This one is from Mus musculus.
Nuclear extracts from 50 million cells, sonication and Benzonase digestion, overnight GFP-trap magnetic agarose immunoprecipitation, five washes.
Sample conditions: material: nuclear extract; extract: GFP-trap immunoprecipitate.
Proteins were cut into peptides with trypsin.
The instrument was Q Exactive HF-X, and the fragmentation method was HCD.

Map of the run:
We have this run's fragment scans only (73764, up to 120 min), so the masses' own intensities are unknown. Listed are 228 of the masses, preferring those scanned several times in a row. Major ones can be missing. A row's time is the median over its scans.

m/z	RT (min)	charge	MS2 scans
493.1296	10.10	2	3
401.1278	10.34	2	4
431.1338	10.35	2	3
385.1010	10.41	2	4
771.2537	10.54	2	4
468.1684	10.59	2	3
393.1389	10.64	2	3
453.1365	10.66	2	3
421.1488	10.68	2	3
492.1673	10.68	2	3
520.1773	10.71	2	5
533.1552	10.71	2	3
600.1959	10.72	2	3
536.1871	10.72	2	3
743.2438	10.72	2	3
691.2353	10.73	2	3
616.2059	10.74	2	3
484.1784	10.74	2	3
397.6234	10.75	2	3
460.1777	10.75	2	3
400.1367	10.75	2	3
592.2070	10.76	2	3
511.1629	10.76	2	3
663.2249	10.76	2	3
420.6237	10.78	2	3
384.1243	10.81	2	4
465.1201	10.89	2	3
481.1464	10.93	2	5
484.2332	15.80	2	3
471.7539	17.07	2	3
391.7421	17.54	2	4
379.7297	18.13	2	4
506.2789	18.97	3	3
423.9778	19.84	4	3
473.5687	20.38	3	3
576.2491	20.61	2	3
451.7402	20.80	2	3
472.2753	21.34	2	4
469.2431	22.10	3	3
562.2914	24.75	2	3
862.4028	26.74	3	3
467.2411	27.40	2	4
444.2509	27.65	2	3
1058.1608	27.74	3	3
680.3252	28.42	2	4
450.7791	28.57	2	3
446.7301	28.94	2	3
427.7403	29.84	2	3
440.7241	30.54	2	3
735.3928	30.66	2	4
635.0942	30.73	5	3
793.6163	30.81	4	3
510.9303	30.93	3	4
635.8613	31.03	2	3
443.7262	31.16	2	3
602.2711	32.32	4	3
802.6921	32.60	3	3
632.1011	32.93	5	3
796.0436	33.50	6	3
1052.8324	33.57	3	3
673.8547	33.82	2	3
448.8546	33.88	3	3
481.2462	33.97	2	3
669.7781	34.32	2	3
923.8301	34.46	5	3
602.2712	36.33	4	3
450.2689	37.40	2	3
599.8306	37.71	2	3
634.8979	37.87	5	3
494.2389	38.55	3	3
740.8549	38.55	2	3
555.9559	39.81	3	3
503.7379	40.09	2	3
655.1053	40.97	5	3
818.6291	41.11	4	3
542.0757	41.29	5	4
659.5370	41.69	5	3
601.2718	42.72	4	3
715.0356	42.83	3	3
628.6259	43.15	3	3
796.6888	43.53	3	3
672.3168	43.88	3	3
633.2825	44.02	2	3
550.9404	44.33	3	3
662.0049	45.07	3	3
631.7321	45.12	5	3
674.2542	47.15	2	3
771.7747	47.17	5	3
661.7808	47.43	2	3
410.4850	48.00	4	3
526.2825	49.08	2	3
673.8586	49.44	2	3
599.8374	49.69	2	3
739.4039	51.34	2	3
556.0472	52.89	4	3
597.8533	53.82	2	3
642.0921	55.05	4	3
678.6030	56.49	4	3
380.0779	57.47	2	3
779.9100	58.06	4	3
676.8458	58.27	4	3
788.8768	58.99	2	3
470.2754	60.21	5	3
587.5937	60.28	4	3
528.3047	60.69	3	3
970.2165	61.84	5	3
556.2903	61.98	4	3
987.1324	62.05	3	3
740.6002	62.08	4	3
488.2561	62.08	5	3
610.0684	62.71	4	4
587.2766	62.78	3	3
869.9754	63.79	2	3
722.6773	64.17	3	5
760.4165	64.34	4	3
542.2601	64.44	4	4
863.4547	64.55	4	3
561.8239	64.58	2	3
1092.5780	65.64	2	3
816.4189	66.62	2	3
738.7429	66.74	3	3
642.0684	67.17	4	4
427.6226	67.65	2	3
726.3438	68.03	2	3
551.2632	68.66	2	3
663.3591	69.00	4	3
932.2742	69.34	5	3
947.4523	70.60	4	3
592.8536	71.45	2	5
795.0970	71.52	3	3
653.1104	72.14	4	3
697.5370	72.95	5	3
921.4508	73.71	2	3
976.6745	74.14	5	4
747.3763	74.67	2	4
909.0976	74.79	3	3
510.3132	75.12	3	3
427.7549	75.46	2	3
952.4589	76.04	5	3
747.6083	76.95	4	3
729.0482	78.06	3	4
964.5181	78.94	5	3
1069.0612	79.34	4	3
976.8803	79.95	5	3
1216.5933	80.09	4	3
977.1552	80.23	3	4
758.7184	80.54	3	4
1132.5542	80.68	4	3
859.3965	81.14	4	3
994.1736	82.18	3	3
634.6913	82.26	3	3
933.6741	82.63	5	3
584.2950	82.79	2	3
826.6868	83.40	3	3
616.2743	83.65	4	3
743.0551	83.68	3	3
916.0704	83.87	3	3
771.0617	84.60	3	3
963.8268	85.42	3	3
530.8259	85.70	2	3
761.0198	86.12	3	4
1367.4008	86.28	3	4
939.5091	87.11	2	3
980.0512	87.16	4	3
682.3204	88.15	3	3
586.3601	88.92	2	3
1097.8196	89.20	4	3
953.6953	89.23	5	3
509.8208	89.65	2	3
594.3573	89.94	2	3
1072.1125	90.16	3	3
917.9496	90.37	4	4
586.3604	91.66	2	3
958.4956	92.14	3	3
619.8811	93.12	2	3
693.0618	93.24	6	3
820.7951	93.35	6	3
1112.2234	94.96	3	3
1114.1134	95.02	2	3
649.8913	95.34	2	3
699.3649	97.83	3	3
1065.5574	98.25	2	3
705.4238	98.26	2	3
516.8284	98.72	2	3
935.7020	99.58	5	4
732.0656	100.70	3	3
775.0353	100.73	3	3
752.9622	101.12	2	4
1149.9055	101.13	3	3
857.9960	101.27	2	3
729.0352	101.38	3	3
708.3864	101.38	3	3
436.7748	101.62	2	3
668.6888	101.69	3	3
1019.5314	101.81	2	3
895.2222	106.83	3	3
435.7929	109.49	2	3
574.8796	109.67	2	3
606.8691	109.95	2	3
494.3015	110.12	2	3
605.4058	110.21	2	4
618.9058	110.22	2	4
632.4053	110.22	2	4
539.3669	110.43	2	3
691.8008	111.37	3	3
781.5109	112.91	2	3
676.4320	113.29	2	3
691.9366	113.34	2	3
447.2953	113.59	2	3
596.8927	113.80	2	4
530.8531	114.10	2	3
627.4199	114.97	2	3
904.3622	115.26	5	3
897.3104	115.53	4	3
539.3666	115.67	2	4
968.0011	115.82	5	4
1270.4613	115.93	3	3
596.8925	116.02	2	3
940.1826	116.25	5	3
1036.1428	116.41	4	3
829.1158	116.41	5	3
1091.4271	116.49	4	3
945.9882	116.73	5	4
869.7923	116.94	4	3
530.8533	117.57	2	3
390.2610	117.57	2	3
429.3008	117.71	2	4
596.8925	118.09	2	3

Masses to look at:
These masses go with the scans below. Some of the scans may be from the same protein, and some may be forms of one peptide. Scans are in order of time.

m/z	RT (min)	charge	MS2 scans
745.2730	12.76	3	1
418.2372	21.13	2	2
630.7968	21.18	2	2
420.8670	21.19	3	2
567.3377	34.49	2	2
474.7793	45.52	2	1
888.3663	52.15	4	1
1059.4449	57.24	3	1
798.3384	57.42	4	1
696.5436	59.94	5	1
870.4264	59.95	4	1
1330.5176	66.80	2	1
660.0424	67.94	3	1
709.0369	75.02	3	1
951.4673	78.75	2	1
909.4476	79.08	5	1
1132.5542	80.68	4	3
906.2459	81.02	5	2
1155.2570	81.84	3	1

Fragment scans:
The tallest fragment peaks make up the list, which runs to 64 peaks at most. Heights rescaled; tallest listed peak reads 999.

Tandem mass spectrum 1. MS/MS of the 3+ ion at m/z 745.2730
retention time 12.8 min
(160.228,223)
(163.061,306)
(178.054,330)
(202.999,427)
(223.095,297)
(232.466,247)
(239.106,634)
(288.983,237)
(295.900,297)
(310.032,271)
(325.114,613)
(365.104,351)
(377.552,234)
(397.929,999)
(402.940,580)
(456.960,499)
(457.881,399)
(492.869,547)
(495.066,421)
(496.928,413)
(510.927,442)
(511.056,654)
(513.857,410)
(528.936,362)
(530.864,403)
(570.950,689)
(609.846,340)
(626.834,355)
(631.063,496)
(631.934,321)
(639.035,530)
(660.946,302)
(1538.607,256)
First choice: no confident match

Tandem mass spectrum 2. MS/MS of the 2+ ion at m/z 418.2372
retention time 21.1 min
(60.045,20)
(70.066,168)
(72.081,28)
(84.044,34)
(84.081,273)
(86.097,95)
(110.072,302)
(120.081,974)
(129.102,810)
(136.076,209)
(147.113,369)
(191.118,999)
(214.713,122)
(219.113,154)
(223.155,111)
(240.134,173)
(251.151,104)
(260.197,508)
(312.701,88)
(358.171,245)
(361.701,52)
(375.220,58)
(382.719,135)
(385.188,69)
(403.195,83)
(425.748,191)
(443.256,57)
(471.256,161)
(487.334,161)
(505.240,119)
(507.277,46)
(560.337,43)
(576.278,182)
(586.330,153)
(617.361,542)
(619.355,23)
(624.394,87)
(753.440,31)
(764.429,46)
First choice: AFGGKDIK - confident, 99%
From: Cleavage and polyadenylation specificity factor subunit 2 (Cpsf2, O35218)
Assignments: 84.081 K-NH3 immonium; 86.097 L/I immonium; 120.081 F immonium; 129.102 y1-H2O; 147.113 y1; 191.118 a2; 219.113 b2; 260.197 y2; 358.171 int(GGKD); 375.220 y3; 382.719 y7^2; 560.337 y5; 576.278 b6; 617.361 y6; 764.429 y7

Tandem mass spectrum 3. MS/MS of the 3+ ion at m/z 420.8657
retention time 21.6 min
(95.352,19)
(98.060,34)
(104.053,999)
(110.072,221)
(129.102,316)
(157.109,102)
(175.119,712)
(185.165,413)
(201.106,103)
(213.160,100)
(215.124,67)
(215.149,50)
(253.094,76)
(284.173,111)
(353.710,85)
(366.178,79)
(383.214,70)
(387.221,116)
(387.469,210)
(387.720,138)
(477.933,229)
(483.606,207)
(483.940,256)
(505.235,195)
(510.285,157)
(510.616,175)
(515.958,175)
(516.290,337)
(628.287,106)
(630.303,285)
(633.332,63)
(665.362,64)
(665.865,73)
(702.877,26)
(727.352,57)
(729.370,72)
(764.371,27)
First choice: HDLMMKGEGSR - confident, 99%
From: Cleavage and polyadenylation specificity factor subunit 2 (Cpsf2, O35218)
Assignments: 104.053 M immonium; 110.072 H immonium; 157.109 y1-H2O; 175.119 y1; 253.094 b2; 366.178 b3; 505.235 y5; 633.332 y6; 764.371 y7

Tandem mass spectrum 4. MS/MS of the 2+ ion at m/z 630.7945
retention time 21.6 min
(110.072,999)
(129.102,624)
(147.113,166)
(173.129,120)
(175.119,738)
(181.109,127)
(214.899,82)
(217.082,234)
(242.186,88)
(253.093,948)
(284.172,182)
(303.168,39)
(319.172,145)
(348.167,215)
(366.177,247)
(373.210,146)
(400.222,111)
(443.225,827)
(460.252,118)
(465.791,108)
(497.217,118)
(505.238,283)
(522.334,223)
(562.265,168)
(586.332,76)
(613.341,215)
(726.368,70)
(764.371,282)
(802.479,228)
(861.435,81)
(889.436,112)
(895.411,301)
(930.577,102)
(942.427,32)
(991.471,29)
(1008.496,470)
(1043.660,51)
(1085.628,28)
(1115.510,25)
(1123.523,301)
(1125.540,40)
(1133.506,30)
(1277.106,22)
Same neutral mass as scan 3, in a different charge state and at about the same time. Recurring here: scan 3's b2, b3, y1, y5 and y7.
First choice: HDLMMKGEGSR - confident, 99%
From: Cleavage and polyadenylation specificity factor subunit 2 (Cpsf2, O35218)
Assignments: 110.072 H immonium; 175.119 y1; 253.093 b2; 319.172 y3; 348.167 b3-H2O; 366.177 b3; 497.217 b4; 505.238 y5; 562.265 y10^2; 764.371 y7; 895.411 y8; 991.471 y9-NH3; 1008.496 y9; 1123.523 y10

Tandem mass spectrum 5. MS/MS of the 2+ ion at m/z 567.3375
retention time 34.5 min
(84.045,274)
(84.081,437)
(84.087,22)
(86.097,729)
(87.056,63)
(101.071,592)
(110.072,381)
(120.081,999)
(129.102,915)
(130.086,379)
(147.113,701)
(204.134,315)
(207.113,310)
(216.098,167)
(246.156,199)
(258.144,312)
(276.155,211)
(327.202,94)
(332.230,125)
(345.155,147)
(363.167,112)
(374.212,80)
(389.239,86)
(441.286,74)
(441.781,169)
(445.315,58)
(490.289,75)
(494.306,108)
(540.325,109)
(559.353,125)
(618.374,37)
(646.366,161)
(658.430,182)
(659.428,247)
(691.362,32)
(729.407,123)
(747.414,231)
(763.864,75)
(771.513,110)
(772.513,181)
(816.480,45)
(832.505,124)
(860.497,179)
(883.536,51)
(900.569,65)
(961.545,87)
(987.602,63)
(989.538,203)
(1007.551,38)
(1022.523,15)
First choice: FSQIVNLKGK - confident, 99%
From: Cleavage and polyadenylation specificity factor subunit 2 (Cpsf2, O35218)
Assignments: 84.045 Q-NH3 immonium; 84.081 K-NH3 immonium; 86.097 L/I immonium; 87.056 N immonium; 101.071 Q immonium; 120.081 F immonium; 129.102 y1-H2O; 130.086 y1-NH3; 147.113 y1; 204.134 y2; 207.113 a2; 216.098 int(SQ); 327.202 int(IVN); 332.230 y3; 345.155 b3-H2O; 363.167 b3; 445.315 y4; 559.353 y5; 658.430 y6; 771.513 y7

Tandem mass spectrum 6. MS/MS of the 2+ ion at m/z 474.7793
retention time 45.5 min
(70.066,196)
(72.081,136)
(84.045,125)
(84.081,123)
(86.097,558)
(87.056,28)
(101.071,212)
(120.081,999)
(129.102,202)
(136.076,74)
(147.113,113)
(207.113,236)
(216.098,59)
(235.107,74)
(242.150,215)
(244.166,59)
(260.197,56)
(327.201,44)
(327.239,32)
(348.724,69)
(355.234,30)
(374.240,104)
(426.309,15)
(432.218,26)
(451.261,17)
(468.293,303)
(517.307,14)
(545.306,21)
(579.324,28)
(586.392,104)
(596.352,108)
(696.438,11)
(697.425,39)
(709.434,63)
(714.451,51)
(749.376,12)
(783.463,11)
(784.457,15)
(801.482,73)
Against scan 5, the neutral mass is about 185.12 Da lighter. Recurring here: that scan's y1. Shifted by that mass: scan 5's y4 to 260.197 (y2 here), y5 to 374.240 (y3 here), y7 to 586.392 (y5 here).
First choice: FSQIVNLK - confident, 99%
From: Cleavage and polyadenylation specificity factor subunit 2 (Cpsf2, O35218)
Assignments: 72.081 V immonium; 84.045 Q-NH3 immonium; 84.081 K-NH3 immonium; 86.097 L/I immonium; 87.056 N immonium; 101.071 Q immonium; 120.081 F immonium; 129.102 y1-H2O; 147.113 y1; 207.113 a2; 216.098 int(SQ); 235.107 b2; 242.150 int(QI); 260.197 y2; 327.201 int(IVN); 374.240 y3; 586.392 y5; 697.425 y6-NH3; 714.451 y6; 784.457 y7-NH3; 801.482 y7

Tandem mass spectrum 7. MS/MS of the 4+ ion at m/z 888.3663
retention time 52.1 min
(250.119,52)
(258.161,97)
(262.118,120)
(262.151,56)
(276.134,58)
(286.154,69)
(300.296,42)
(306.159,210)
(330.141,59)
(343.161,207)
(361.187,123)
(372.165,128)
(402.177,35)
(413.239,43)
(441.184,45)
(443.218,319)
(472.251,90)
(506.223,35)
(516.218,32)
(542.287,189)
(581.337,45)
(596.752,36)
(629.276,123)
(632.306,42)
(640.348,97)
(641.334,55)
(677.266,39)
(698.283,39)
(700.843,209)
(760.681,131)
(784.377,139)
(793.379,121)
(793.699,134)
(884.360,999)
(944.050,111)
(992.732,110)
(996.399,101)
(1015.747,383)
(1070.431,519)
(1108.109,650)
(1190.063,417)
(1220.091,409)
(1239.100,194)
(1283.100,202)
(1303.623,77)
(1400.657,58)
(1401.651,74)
First choice: not identified

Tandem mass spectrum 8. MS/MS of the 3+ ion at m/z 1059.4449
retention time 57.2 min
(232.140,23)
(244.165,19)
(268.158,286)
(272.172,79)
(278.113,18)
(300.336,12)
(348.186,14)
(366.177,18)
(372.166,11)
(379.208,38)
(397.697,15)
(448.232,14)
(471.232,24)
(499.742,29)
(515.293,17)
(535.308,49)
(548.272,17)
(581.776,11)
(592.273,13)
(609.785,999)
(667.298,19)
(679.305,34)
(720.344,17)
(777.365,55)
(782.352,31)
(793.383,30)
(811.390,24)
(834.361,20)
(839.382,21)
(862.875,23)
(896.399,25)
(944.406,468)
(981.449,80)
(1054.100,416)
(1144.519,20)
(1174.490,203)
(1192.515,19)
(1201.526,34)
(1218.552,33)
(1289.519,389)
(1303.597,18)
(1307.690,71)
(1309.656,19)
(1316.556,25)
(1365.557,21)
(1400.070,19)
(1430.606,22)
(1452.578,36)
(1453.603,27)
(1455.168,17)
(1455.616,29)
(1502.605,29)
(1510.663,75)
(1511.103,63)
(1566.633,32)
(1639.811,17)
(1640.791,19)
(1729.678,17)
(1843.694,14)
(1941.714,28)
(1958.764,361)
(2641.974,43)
First choice: RGAYGGGYGGYDDYGGYNDGYGFGSDRFGR - confident, 99%
From: Heterogeneous nuclear ribonucleoprotein H2 (Hnrnph2, P70333)
Assignments: 232.140 y2; 268.158 y4^2; 278.113 int(YN); 379.208 y3; 397.697 y7^2; 448.232 b4; 471.232 y8^2; 499.742 y9^2; 535.308 y4; 609.785 y11^2; 667.298 y12^2; 720.344 y6-NH3; 777.365 y7-NH3; 782.352 b8; 834.361 y15^2; 839.382 b9; 862.875 y16^2; 896.399 b10; 944.406 y17^2; 981.449 y9-NH3; 1144.519 y10-NH3; 1174.490 b12; 1201.526 y11-NH3; 1218.552 y11; 1289.519 b13; 1316.556 y12-NH3; 1430.606 y13-NH3; 1452.578 b14; 1566.633 b16; 1729.678 b17; 1941.714 b19-NH3; 1958.764 b19

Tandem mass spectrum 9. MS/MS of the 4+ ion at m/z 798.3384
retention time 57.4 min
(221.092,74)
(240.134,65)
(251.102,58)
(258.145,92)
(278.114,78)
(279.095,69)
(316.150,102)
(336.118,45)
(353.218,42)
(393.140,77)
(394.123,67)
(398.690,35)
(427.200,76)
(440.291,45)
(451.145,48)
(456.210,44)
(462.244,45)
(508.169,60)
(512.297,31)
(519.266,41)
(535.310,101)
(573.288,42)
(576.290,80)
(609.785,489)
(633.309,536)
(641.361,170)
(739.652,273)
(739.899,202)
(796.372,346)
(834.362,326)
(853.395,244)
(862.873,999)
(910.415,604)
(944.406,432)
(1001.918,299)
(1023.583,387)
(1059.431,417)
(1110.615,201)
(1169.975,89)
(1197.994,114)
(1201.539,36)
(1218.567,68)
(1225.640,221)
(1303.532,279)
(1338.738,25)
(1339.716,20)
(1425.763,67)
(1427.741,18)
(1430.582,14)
First choice: R[+14.0157]GAYGGGYGGYDDYGGYNDGYGFGSDRFGR - unlikely, 35% / something else - likely, 65%
From: Heterogeneous nuclear ribonucleoprotein H2 (Hnrnph2, P70333), if the peptide is right
Assignments: 221.092 int(YG); 251.102 int(YD-CO); 278.114 int(YN); 279.095 int(YD); 336.118 int(GYD); 393.140 int(YND); 394.123 int(YDD); 398.690 b8^2; 427.200 b9^2; 451.145 int(GYDD); 462.244 b4; 519.266 b5; 535.310 y4; 576.290 b6; 609.785 y11^2; 633.309 b7; 796.372 b8; 834.362 y15^2; 853.395 b9; 862.873 y16^2; 910.415 b10; 944.406 y17^2; 1001.918 y18^2; 1059.431 y19^2; 1197.994 y22^2; 1201.539 y11-NH3; 1218.567 y11; 1303.532 b13

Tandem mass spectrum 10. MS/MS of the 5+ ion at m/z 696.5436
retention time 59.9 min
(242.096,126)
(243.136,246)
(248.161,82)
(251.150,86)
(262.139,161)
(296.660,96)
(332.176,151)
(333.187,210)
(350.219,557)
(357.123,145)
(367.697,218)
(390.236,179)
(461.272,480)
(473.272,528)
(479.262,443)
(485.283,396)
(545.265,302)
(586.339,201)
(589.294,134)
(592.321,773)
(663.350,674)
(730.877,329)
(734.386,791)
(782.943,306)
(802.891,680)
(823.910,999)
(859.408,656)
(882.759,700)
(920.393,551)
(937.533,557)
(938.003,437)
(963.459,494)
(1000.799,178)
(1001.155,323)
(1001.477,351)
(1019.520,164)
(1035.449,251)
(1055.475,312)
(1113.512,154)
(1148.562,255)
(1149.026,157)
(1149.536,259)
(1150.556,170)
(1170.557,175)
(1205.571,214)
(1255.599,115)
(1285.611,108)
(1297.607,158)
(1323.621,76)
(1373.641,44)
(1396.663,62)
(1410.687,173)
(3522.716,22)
First choice: VHIEIGPDGRVTGEADVEFATHEDAVAAMAKDK - probable, 90%
From: Heterogeneous nuclear ribonucleoprotein H2 (Hnrnph2, P70333)
Assignments: 243.136 int(IE); 251.150 int(HI); 262.139 y2; 296.660 y5^2; 332.176 y6^2; 350.219 b3; 367.697 y7^2; 390.236 y3; 461.272 y4; 479.262 b4; 663.350 y6; 730.877 b14^2; 734.386 y7; 802.891 y15^2; 823.910 b16^2; 882.759 b25^3; 1019.520 y10; 1148.562 y11; 1285.611 y12; 1323.621 b25^2

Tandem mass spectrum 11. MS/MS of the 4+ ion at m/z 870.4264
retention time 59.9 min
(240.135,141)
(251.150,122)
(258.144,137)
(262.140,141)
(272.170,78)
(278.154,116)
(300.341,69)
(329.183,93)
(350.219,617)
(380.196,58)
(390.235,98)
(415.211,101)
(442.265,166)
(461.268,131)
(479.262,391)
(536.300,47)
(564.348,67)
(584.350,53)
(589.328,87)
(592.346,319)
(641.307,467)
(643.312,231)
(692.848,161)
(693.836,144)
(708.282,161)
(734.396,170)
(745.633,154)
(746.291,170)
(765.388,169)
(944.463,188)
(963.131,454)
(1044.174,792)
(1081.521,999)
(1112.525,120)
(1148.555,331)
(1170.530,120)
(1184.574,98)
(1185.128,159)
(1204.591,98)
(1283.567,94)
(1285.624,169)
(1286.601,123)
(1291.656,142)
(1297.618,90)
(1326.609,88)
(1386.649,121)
The same neutral mass as scan 10, at another charge and at about the same time. Shared peaks include scan 10's b3, b4, y2, y3, y4, y7, y11 and y12.
First choice: VHIEIGPDGRVTGEADVEFATHEDAVAAMAKDK - probable, 90%
From: Heterogeneous nuclear ribonucleoprotein H2 (Hnrnph2, P70333)
Assignments: 240.135 b4^2; 251.150 int(HI); 258.144 int(VTG); 262.140 y2; 350.219 b3; 380.196 int(HIE); 390.235 y3; 461.268 y4; 479.262 b4; 564.348 a5; 592.346 b5; 643.312 y12^2; 693.836 y13^2; 734.396 y7; 963.131 b28^3; 1081.521 y31^3; 1148.555 y11; 1285.624 y12; 1386.649 y13

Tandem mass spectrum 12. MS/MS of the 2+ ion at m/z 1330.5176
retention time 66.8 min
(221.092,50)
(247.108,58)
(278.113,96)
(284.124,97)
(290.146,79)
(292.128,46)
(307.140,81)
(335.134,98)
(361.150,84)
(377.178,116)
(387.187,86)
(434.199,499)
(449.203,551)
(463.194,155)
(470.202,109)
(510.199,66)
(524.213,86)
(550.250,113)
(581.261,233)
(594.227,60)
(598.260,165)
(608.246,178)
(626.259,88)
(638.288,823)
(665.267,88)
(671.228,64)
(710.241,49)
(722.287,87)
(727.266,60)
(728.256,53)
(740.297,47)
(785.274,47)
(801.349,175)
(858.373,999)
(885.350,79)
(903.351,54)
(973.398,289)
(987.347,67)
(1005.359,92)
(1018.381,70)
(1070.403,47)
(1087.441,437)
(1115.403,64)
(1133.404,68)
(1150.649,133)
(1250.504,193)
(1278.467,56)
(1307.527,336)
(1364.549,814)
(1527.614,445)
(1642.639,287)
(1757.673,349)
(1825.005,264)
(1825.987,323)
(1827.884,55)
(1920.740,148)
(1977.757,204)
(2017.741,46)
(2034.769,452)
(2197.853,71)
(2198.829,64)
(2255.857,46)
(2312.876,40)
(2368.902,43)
First choice: GAYGGGYGGYDDYGGYNDGYGFGSDR - confident, 99%
From: Heterogeneous nuclear ribonucleoprotein H2 (Hnrnph2, P70333)
Assignments: 221.092 int(YG); 278.113 int(YN); 290.146 y2; 292.128 b3; 335.134 int(GYN); 377.178 y3; 434.199 y4; 463.194 b6; 581.261 y5; 598.260 a7; 608.246 b7-H2O; 626.259 b7; 638.288 y6; 665.267 b8-H2O; 722.287 b9-H2O; 740.297 b9; 801.349 y7; 858.373 y8; 885.350 b10-H2O; 973.398 y9; 1018.381 b11; 1087.441 y10; 1115.403 b12-H2O; 1133.404 b12; 1250.504 y11; 1278.467 b13-H2O; 1307.527 y12; 1364.549 y13; 1527.614 y14; 1642.639 y15; 1757.673 y16; 1920.740 y17; 1977.757 y18; 2017.741 y19-NH3; 2034.769 y19; 2197.853 y20; 2368.902 y23

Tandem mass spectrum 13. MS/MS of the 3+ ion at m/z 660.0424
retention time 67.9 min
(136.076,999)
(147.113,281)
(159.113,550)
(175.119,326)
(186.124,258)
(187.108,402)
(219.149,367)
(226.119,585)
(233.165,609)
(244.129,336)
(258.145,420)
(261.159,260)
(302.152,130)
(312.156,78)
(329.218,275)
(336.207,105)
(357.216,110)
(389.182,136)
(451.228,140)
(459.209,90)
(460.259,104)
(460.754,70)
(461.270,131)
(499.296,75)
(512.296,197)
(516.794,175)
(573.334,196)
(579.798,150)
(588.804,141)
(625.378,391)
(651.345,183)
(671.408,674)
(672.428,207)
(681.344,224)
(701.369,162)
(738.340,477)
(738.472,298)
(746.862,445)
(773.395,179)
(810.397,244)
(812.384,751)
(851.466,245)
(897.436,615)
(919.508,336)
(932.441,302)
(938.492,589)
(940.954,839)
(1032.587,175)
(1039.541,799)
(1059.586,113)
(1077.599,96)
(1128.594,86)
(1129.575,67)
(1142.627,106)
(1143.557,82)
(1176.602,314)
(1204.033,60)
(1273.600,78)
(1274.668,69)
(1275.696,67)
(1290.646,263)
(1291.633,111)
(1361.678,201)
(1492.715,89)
First choice: NRQILLYSATFPLSVQK - confident, 99%
From: Probable ATP-dependent RNA helicase DDX6 (Ddx6, P54823)
Assignments: 136.076 Y immonium; 147.113 y1; 258.145 y2-NH3; 336.207 y6^2; 357.216 y3-NH3; 460.259 y8^2; 461.270 y4; 512.296 b4; 625.378 b5; 671.408 y6; 738.472 b6; 919.508 y8; 1059.586 b9; 1077.599 y10; 1142.627 b10-H2O
Probably co-isolated: VSGLMMANHTSISSLFER/3 at m/z 660.66, with 175.119 y1; 187.108 b2; 244.129 b3; 451.228 y3; 651.345 y5; 851.466 y7; 938.492 y8; 1039.541 y9; 1176.602 y10; 1290.646 y11; 1361.678 y12; 1492.715 y13

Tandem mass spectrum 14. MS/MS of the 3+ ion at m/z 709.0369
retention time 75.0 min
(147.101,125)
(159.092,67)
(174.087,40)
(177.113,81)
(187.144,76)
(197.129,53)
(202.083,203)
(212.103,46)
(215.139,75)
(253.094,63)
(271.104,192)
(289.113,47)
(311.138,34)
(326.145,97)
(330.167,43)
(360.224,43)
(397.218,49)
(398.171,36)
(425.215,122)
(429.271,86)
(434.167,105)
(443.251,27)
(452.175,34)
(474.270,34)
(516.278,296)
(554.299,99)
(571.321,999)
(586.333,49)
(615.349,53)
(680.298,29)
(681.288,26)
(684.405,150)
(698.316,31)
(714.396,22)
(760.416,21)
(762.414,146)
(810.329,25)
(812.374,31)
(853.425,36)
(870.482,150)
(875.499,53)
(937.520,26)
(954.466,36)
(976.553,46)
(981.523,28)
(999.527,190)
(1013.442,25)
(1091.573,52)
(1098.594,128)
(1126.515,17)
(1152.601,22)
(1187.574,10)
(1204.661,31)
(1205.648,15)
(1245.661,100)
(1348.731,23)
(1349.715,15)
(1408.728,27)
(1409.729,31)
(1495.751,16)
First choice: unknown
Several fragments fit a peptide of similar m/z: LTLDTIFVPNTGK/2 at m/z 709.90, with 215.139 b2; 443.251 b4; 516.278 y5; 615.349 y6; 762.414 y7; 875.499 y8; 1091.573 y10; 1204.661 y11

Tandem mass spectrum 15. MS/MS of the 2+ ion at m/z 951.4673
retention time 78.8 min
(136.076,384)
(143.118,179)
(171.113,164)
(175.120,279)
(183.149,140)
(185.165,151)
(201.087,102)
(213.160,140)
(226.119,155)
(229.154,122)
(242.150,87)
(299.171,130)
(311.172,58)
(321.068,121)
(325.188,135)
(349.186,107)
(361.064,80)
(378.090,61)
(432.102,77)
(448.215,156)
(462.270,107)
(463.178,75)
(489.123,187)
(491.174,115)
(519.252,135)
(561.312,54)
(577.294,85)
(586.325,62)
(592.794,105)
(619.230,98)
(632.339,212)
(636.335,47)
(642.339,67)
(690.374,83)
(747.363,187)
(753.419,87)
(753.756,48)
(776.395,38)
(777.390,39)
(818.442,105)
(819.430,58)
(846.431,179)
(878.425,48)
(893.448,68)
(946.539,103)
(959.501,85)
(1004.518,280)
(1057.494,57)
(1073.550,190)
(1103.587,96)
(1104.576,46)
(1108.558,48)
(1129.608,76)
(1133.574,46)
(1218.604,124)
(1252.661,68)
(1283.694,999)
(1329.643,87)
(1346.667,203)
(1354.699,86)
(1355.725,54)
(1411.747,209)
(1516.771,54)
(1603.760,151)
First choice: AEANGIQDVWQLDLSSR - confident, 99%
From: NFX1-type zinc finger-containing protein 1 (Znfx1, Q8R151)
Assignments: 175.120 y1; 201.087 b2; 299.171 int(GIQ); 349.186 y3; 462.270 y4; 577.294 y5; 690.374 y6; 818.442 y7; 1004.518 y8; 1103.587 y9; 1218.604 y10; 1329.643 y11-NH3; 1346.667 y11; 1516.771 y13

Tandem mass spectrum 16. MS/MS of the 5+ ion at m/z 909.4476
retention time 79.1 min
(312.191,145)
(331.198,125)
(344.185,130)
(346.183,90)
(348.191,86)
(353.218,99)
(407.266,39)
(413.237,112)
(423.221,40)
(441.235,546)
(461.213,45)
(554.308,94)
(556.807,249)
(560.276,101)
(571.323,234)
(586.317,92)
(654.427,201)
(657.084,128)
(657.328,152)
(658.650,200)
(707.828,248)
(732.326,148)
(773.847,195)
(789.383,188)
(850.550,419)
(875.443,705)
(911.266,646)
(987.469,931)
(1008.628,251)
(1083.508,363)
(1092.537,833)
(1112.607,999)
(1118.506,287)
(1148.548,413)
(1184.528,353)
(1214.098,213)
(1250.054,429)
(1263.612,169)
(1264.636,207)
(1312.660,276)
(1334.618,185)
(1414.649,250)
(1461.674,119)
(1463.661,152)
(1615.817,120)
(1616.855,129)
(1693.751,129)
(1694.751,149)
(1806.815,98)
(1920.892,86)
First choice: SLFGEDEKELGEETEIIPTLEPLPPHEVPGHQSVFM[+15.9949]NEPR - probable, 90%
From: Cleavage and polyadenylation specificity factor subunit 2 (Cpsf2, O35218)
Assignments: 312.191 int(IPT); 344.185 int(TEI); 348.191 b3; 441.235 int(PTLE); 461.213 int(PPHE); 658.650 y17^3; 707.828 y12^2; 732.326 b13^2; 773.847 b14-H2O^2; 875.443 y23^3; 987.469 y17^2; 1092.537 y19^2; 1148.548 b10; 1312.660 y23^2; 1334.618 b12; 1414.649 y12; 1463.661 b13; 1693.751 b15; 1694.751 b15 M+1; 1806.815 b16

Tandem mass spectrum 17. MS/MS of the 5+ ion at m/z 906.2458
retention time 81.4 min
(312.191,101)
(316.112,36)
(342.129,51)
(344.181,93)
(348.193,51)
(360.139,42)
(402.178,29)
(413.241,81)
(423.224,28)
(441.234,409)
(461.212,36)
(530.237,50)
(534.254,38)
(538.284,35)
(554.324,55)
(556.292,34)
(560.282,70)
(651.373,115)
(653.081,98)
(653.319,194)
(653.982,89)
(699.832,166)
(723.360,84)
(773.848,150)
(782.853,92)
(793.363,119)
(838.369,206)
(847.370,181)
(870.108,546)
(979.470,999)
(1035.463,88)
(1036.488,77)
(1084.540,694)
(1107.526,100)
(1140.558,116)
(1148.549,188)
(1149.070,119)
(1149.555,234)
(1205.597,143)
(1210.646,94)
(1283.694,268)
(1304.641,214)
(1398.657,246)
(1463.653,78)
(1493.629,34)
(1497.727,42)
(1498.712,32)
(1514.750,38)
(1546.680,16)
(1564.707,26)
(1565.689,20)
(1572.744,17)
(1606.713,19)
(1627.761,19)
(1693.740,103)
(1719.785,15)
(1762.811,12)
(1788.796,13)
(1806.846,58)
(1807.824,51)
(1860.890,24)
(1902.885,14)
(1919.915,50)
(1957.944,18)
Relative to scan 16, this peptide measures about 16.01 Da lighter. Recurring here: that scan's b3, b10, b13, b15 and b16. Shifted by that mass, divided by the ion's charge: scan 16's y12 to 1398.657, y12^2 to 699.832, y17^3 to 653.319, y19^2 to 1084.540, y23^2 to 1304.641.
First choice: SLFGEDEKELGEETEIIPTLEPLPPHEVPGHQSVFMNEPR - probable, 90%
From: Cleavage and polyadenylation specificity factor subunit 2 (Cpsf2, O35218)
Assignments: 312.191 int(IPT); 316.112 int(GEE); 342.129 int(EET-H2O); 344.181 int(TEI); 348.193 b3; 360.139 int(EET); 441.234 int(PTLE); 461.212 int(PPHE); 534.254 b5; 538.284 int(PTLEP); 560.282 int(PPHEV); 651.373 int(PTLEPL); 653.319 y17^3; 699.832 y12^2; 723.360 y19^3; 773.848 b14-H2O^2; 782.853 b14^2; 793.363 y6; 838.369 b15-H2O^2; 847.370 b15^2; 870.108 y23^3; 979.470 y8; 1035.463 b9; 1084.540 y19^2; 1107.526 y9; 1140.558 y20-NH3^2; 1148.549 b10; 1149.070 y20^2; 1149.555 b10 M+1; 1205.597 y21^2; 1304.641 y23^2; 1398.657 y12; 1463.653 b13; 1497.727 y13; 1546.680 b14-H2O; 1564.707 b14; 1693.740 b15; 1788.796 b16-H2O; 1806.846 b16; 1860.890 y16; 1902.885 b17-NH3; 1919.915 b17; 1957.944 y17

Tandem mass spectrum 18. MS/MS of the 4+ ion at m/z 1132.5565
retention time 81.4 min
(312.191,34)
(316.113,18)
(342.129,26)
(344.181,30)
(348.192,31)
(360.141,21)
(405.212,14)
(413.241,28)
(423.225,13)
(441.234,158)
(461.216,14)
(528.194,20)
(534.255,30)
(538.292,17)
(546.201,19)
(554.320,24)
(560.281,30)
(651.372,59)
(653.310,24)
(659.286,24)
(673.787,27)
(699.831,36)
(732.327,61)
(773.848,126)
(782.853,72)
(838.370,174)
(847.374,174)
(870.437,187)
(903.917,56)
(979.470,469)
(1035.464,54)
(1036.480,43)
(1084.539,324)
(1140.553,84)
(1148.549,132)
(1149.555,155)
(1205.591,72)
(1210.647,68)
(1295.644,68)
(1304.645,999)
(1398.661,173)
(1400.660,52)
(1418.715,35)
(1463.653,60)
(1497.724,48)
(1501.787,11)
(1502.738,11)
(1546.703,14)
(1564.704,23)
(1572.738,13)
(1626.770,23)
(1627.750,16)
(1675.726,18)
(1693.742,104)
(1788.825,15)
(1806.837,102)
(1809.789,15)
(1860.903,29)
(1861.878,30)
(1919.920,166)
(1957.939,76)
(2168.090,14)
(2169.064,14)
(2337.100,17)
Same neutral mass as scan 17, at another charge and at about the same time. The peaks in common include that scan's y12, y12^2, y13, y16, y17, y17^3, y19^2 and y23^2.
First choice: SLFGEDEKELGEETEIIPTLEPLPPHEVPGHQSVFMNEPR - probable, 90%
From: Cleavage and polyadenylation specificity factor subunit 2 (Cpsf2, O35218)
Assignments: 312.191 int(IPT); 316.113 int(GEE); 342.129 int(EET-H2O); 344.181 int(TEI); 348.192 b3; 360.141 int(EET); 405.212 b4; 441.234 int(PTLE); 461.216 int(PPHE); 534.255 b5; 560.281 int(PPHEV); 651.372 int(PTLEPL); 653.310 y17^3; 659.286 b12-NH3^2; 699.831 y12^2; 732.327 b13^2; 773.848 b14-H2O^2; 782.853 b14^2; 838.370 b15-H2O^2; 847.374 b15^2; 903.917 b16^2; 979.470 y8; 1035.464 b9; 1084.539 y19^2; 1140.553 y20-NH3^2; 1148.549 b10; 1149.555 b10 M+1; 1295.644 y23-H2O^2; 1304.645 y23^2; 1398.661 y12; 1463.653 b13; 1497.724 y13; 1546.703 b14-H2O; 1564.704 b14; 1626.770 y14; 1675.726 b15-H2O; 1693.742 b15; 1788.825 b16-H2O; 1806.837 b16; 1860.903 y16; 1919.920 b17; 1957.939 y17; 2168.090 y19

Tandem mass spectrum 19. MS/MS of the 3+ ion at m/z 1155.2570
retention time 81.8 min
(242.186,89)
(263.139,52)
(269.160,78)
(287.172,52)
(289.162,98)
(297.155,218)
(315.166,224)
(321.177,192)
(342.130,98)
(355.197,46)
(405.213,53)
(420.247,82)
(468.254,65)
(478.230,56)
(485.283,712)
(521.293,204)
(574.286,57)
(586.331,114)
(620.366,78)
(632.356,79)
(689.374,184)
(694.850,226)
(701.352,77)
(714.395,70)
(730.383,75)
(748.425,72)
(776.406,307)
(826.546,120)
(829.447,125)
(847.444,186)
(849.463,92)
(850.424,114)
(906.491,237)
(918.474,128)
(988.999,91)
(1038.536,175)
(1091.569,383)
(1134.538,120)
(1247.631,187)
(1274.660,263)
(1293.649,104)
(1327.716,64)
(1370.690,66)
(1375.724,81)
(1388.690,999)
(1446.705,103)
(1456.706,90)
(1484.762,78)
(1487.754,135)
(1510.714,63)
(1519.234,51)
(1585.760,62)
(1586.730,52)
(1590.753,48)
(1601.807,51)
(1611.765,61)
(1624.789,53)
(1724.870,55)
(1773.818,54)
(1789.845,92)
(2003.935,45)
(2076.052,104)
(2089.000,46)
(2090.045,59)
First choice: IKWDEYGEIIKPEDFLVPELQATEEEKSK - probable, 90%
From: Cleavage and polyadenylation specificity factor subunit 2 (Cpsf2, O35218)
Assignments: 242.186 b2; 342.130 int(PED); 355.197 int(KPE); 694.850 y12^2; 701.352 int(PEDFLV); 850.424 y7; 988.999 b16^2; 1038.536 b17^2; 1134.538 b9; 1247.631 b10; 1370.690 y12-H2O; 1375.724 b11; 1388.690 y12; 1487.754 y13; 1601.807 b13; 1611.765 y27^2; 2076.052 b17; 2089.000 y18

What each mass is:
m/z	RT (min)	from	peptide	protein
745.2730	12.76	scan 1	unlabelled	-
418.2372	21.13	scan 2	AFGGKDIK	Cpsf2
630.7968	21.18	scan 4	HDLMMKGEGSR	Cpsf2
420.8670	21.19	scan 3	HDLMMKGEGSR	Cpsf2
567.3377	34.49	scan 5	FSQIVNLKGK	Cpsf2
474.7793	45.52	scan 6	FSQIVNLK	Cpsf2
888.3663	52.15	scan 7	unlabelled	-
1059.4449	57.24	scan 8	RGAYGGGYGGYDDYGGYNDGYGFGSDRFGR	Hnrnph2
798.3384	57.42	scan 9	R[+14.0157]GAYGGGYGGYDDYGGYNDGYGFGSDRFGR (only a guess)	Hnrnph2, if the peptide is right
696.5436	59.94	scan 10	VHIEIGPDGRVTGEADVEFATHEDAVAAMAKDK	Hnrnph2
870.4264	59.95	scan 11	VHIEIGPDGRVTGEADVEFATHEDAVAAMAKDK	Hnrnph2
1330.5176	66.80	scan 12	GAYGGGYGGYDDYGGYNDGYGFGSDR	Hnrnph2
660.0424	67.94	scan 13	NRQILLYSATFPLSVQK	Ddx6
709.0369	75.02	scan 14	unlabelled	-
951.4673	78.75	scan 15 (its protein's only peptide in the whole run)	AEANGIQDVWQLDLSSR	Znfx1 (rests on one peptide)
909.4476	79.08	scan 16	SLFGEDEKELGEETEIIPTLEPLPPHEVPGHQSVFM[+15.9949]NEPR	Cpsf2
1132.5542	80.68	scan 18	SLFGEDEKELGEETEIIPTLEPLPPHEVPGHQSVFMNEPR	Cpsf2
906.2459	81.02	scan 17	SLFGEDEKELGEETEIIPTLEPLPPHEVPGHQSVFMNEPR	Cpsf2
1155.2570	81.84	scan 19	IKWDEYGEIIKPEDFLVPELQATEEEKSK	Cpsf2

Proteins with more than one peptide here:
- Scans 2, 3, 4, 5, 6, 16, 17, 18 and 19: 6 peptides of Cleavage and polyadenylation specificity factor subunit 2 (Cpsf2, O35218). These scans cover residues 131-140, 439-449, 471-499, 580-587 and 681-720 of its 782 residues.
- Scans 8, 10, 11 and 12: 3 peptides of Heterogeneous nuclear ribonucleoprotein H2 (Hnrnph2, P70333). These scans cover residues 233-262 and 317-349 of its 449 residues. Scan 9 may belong here too.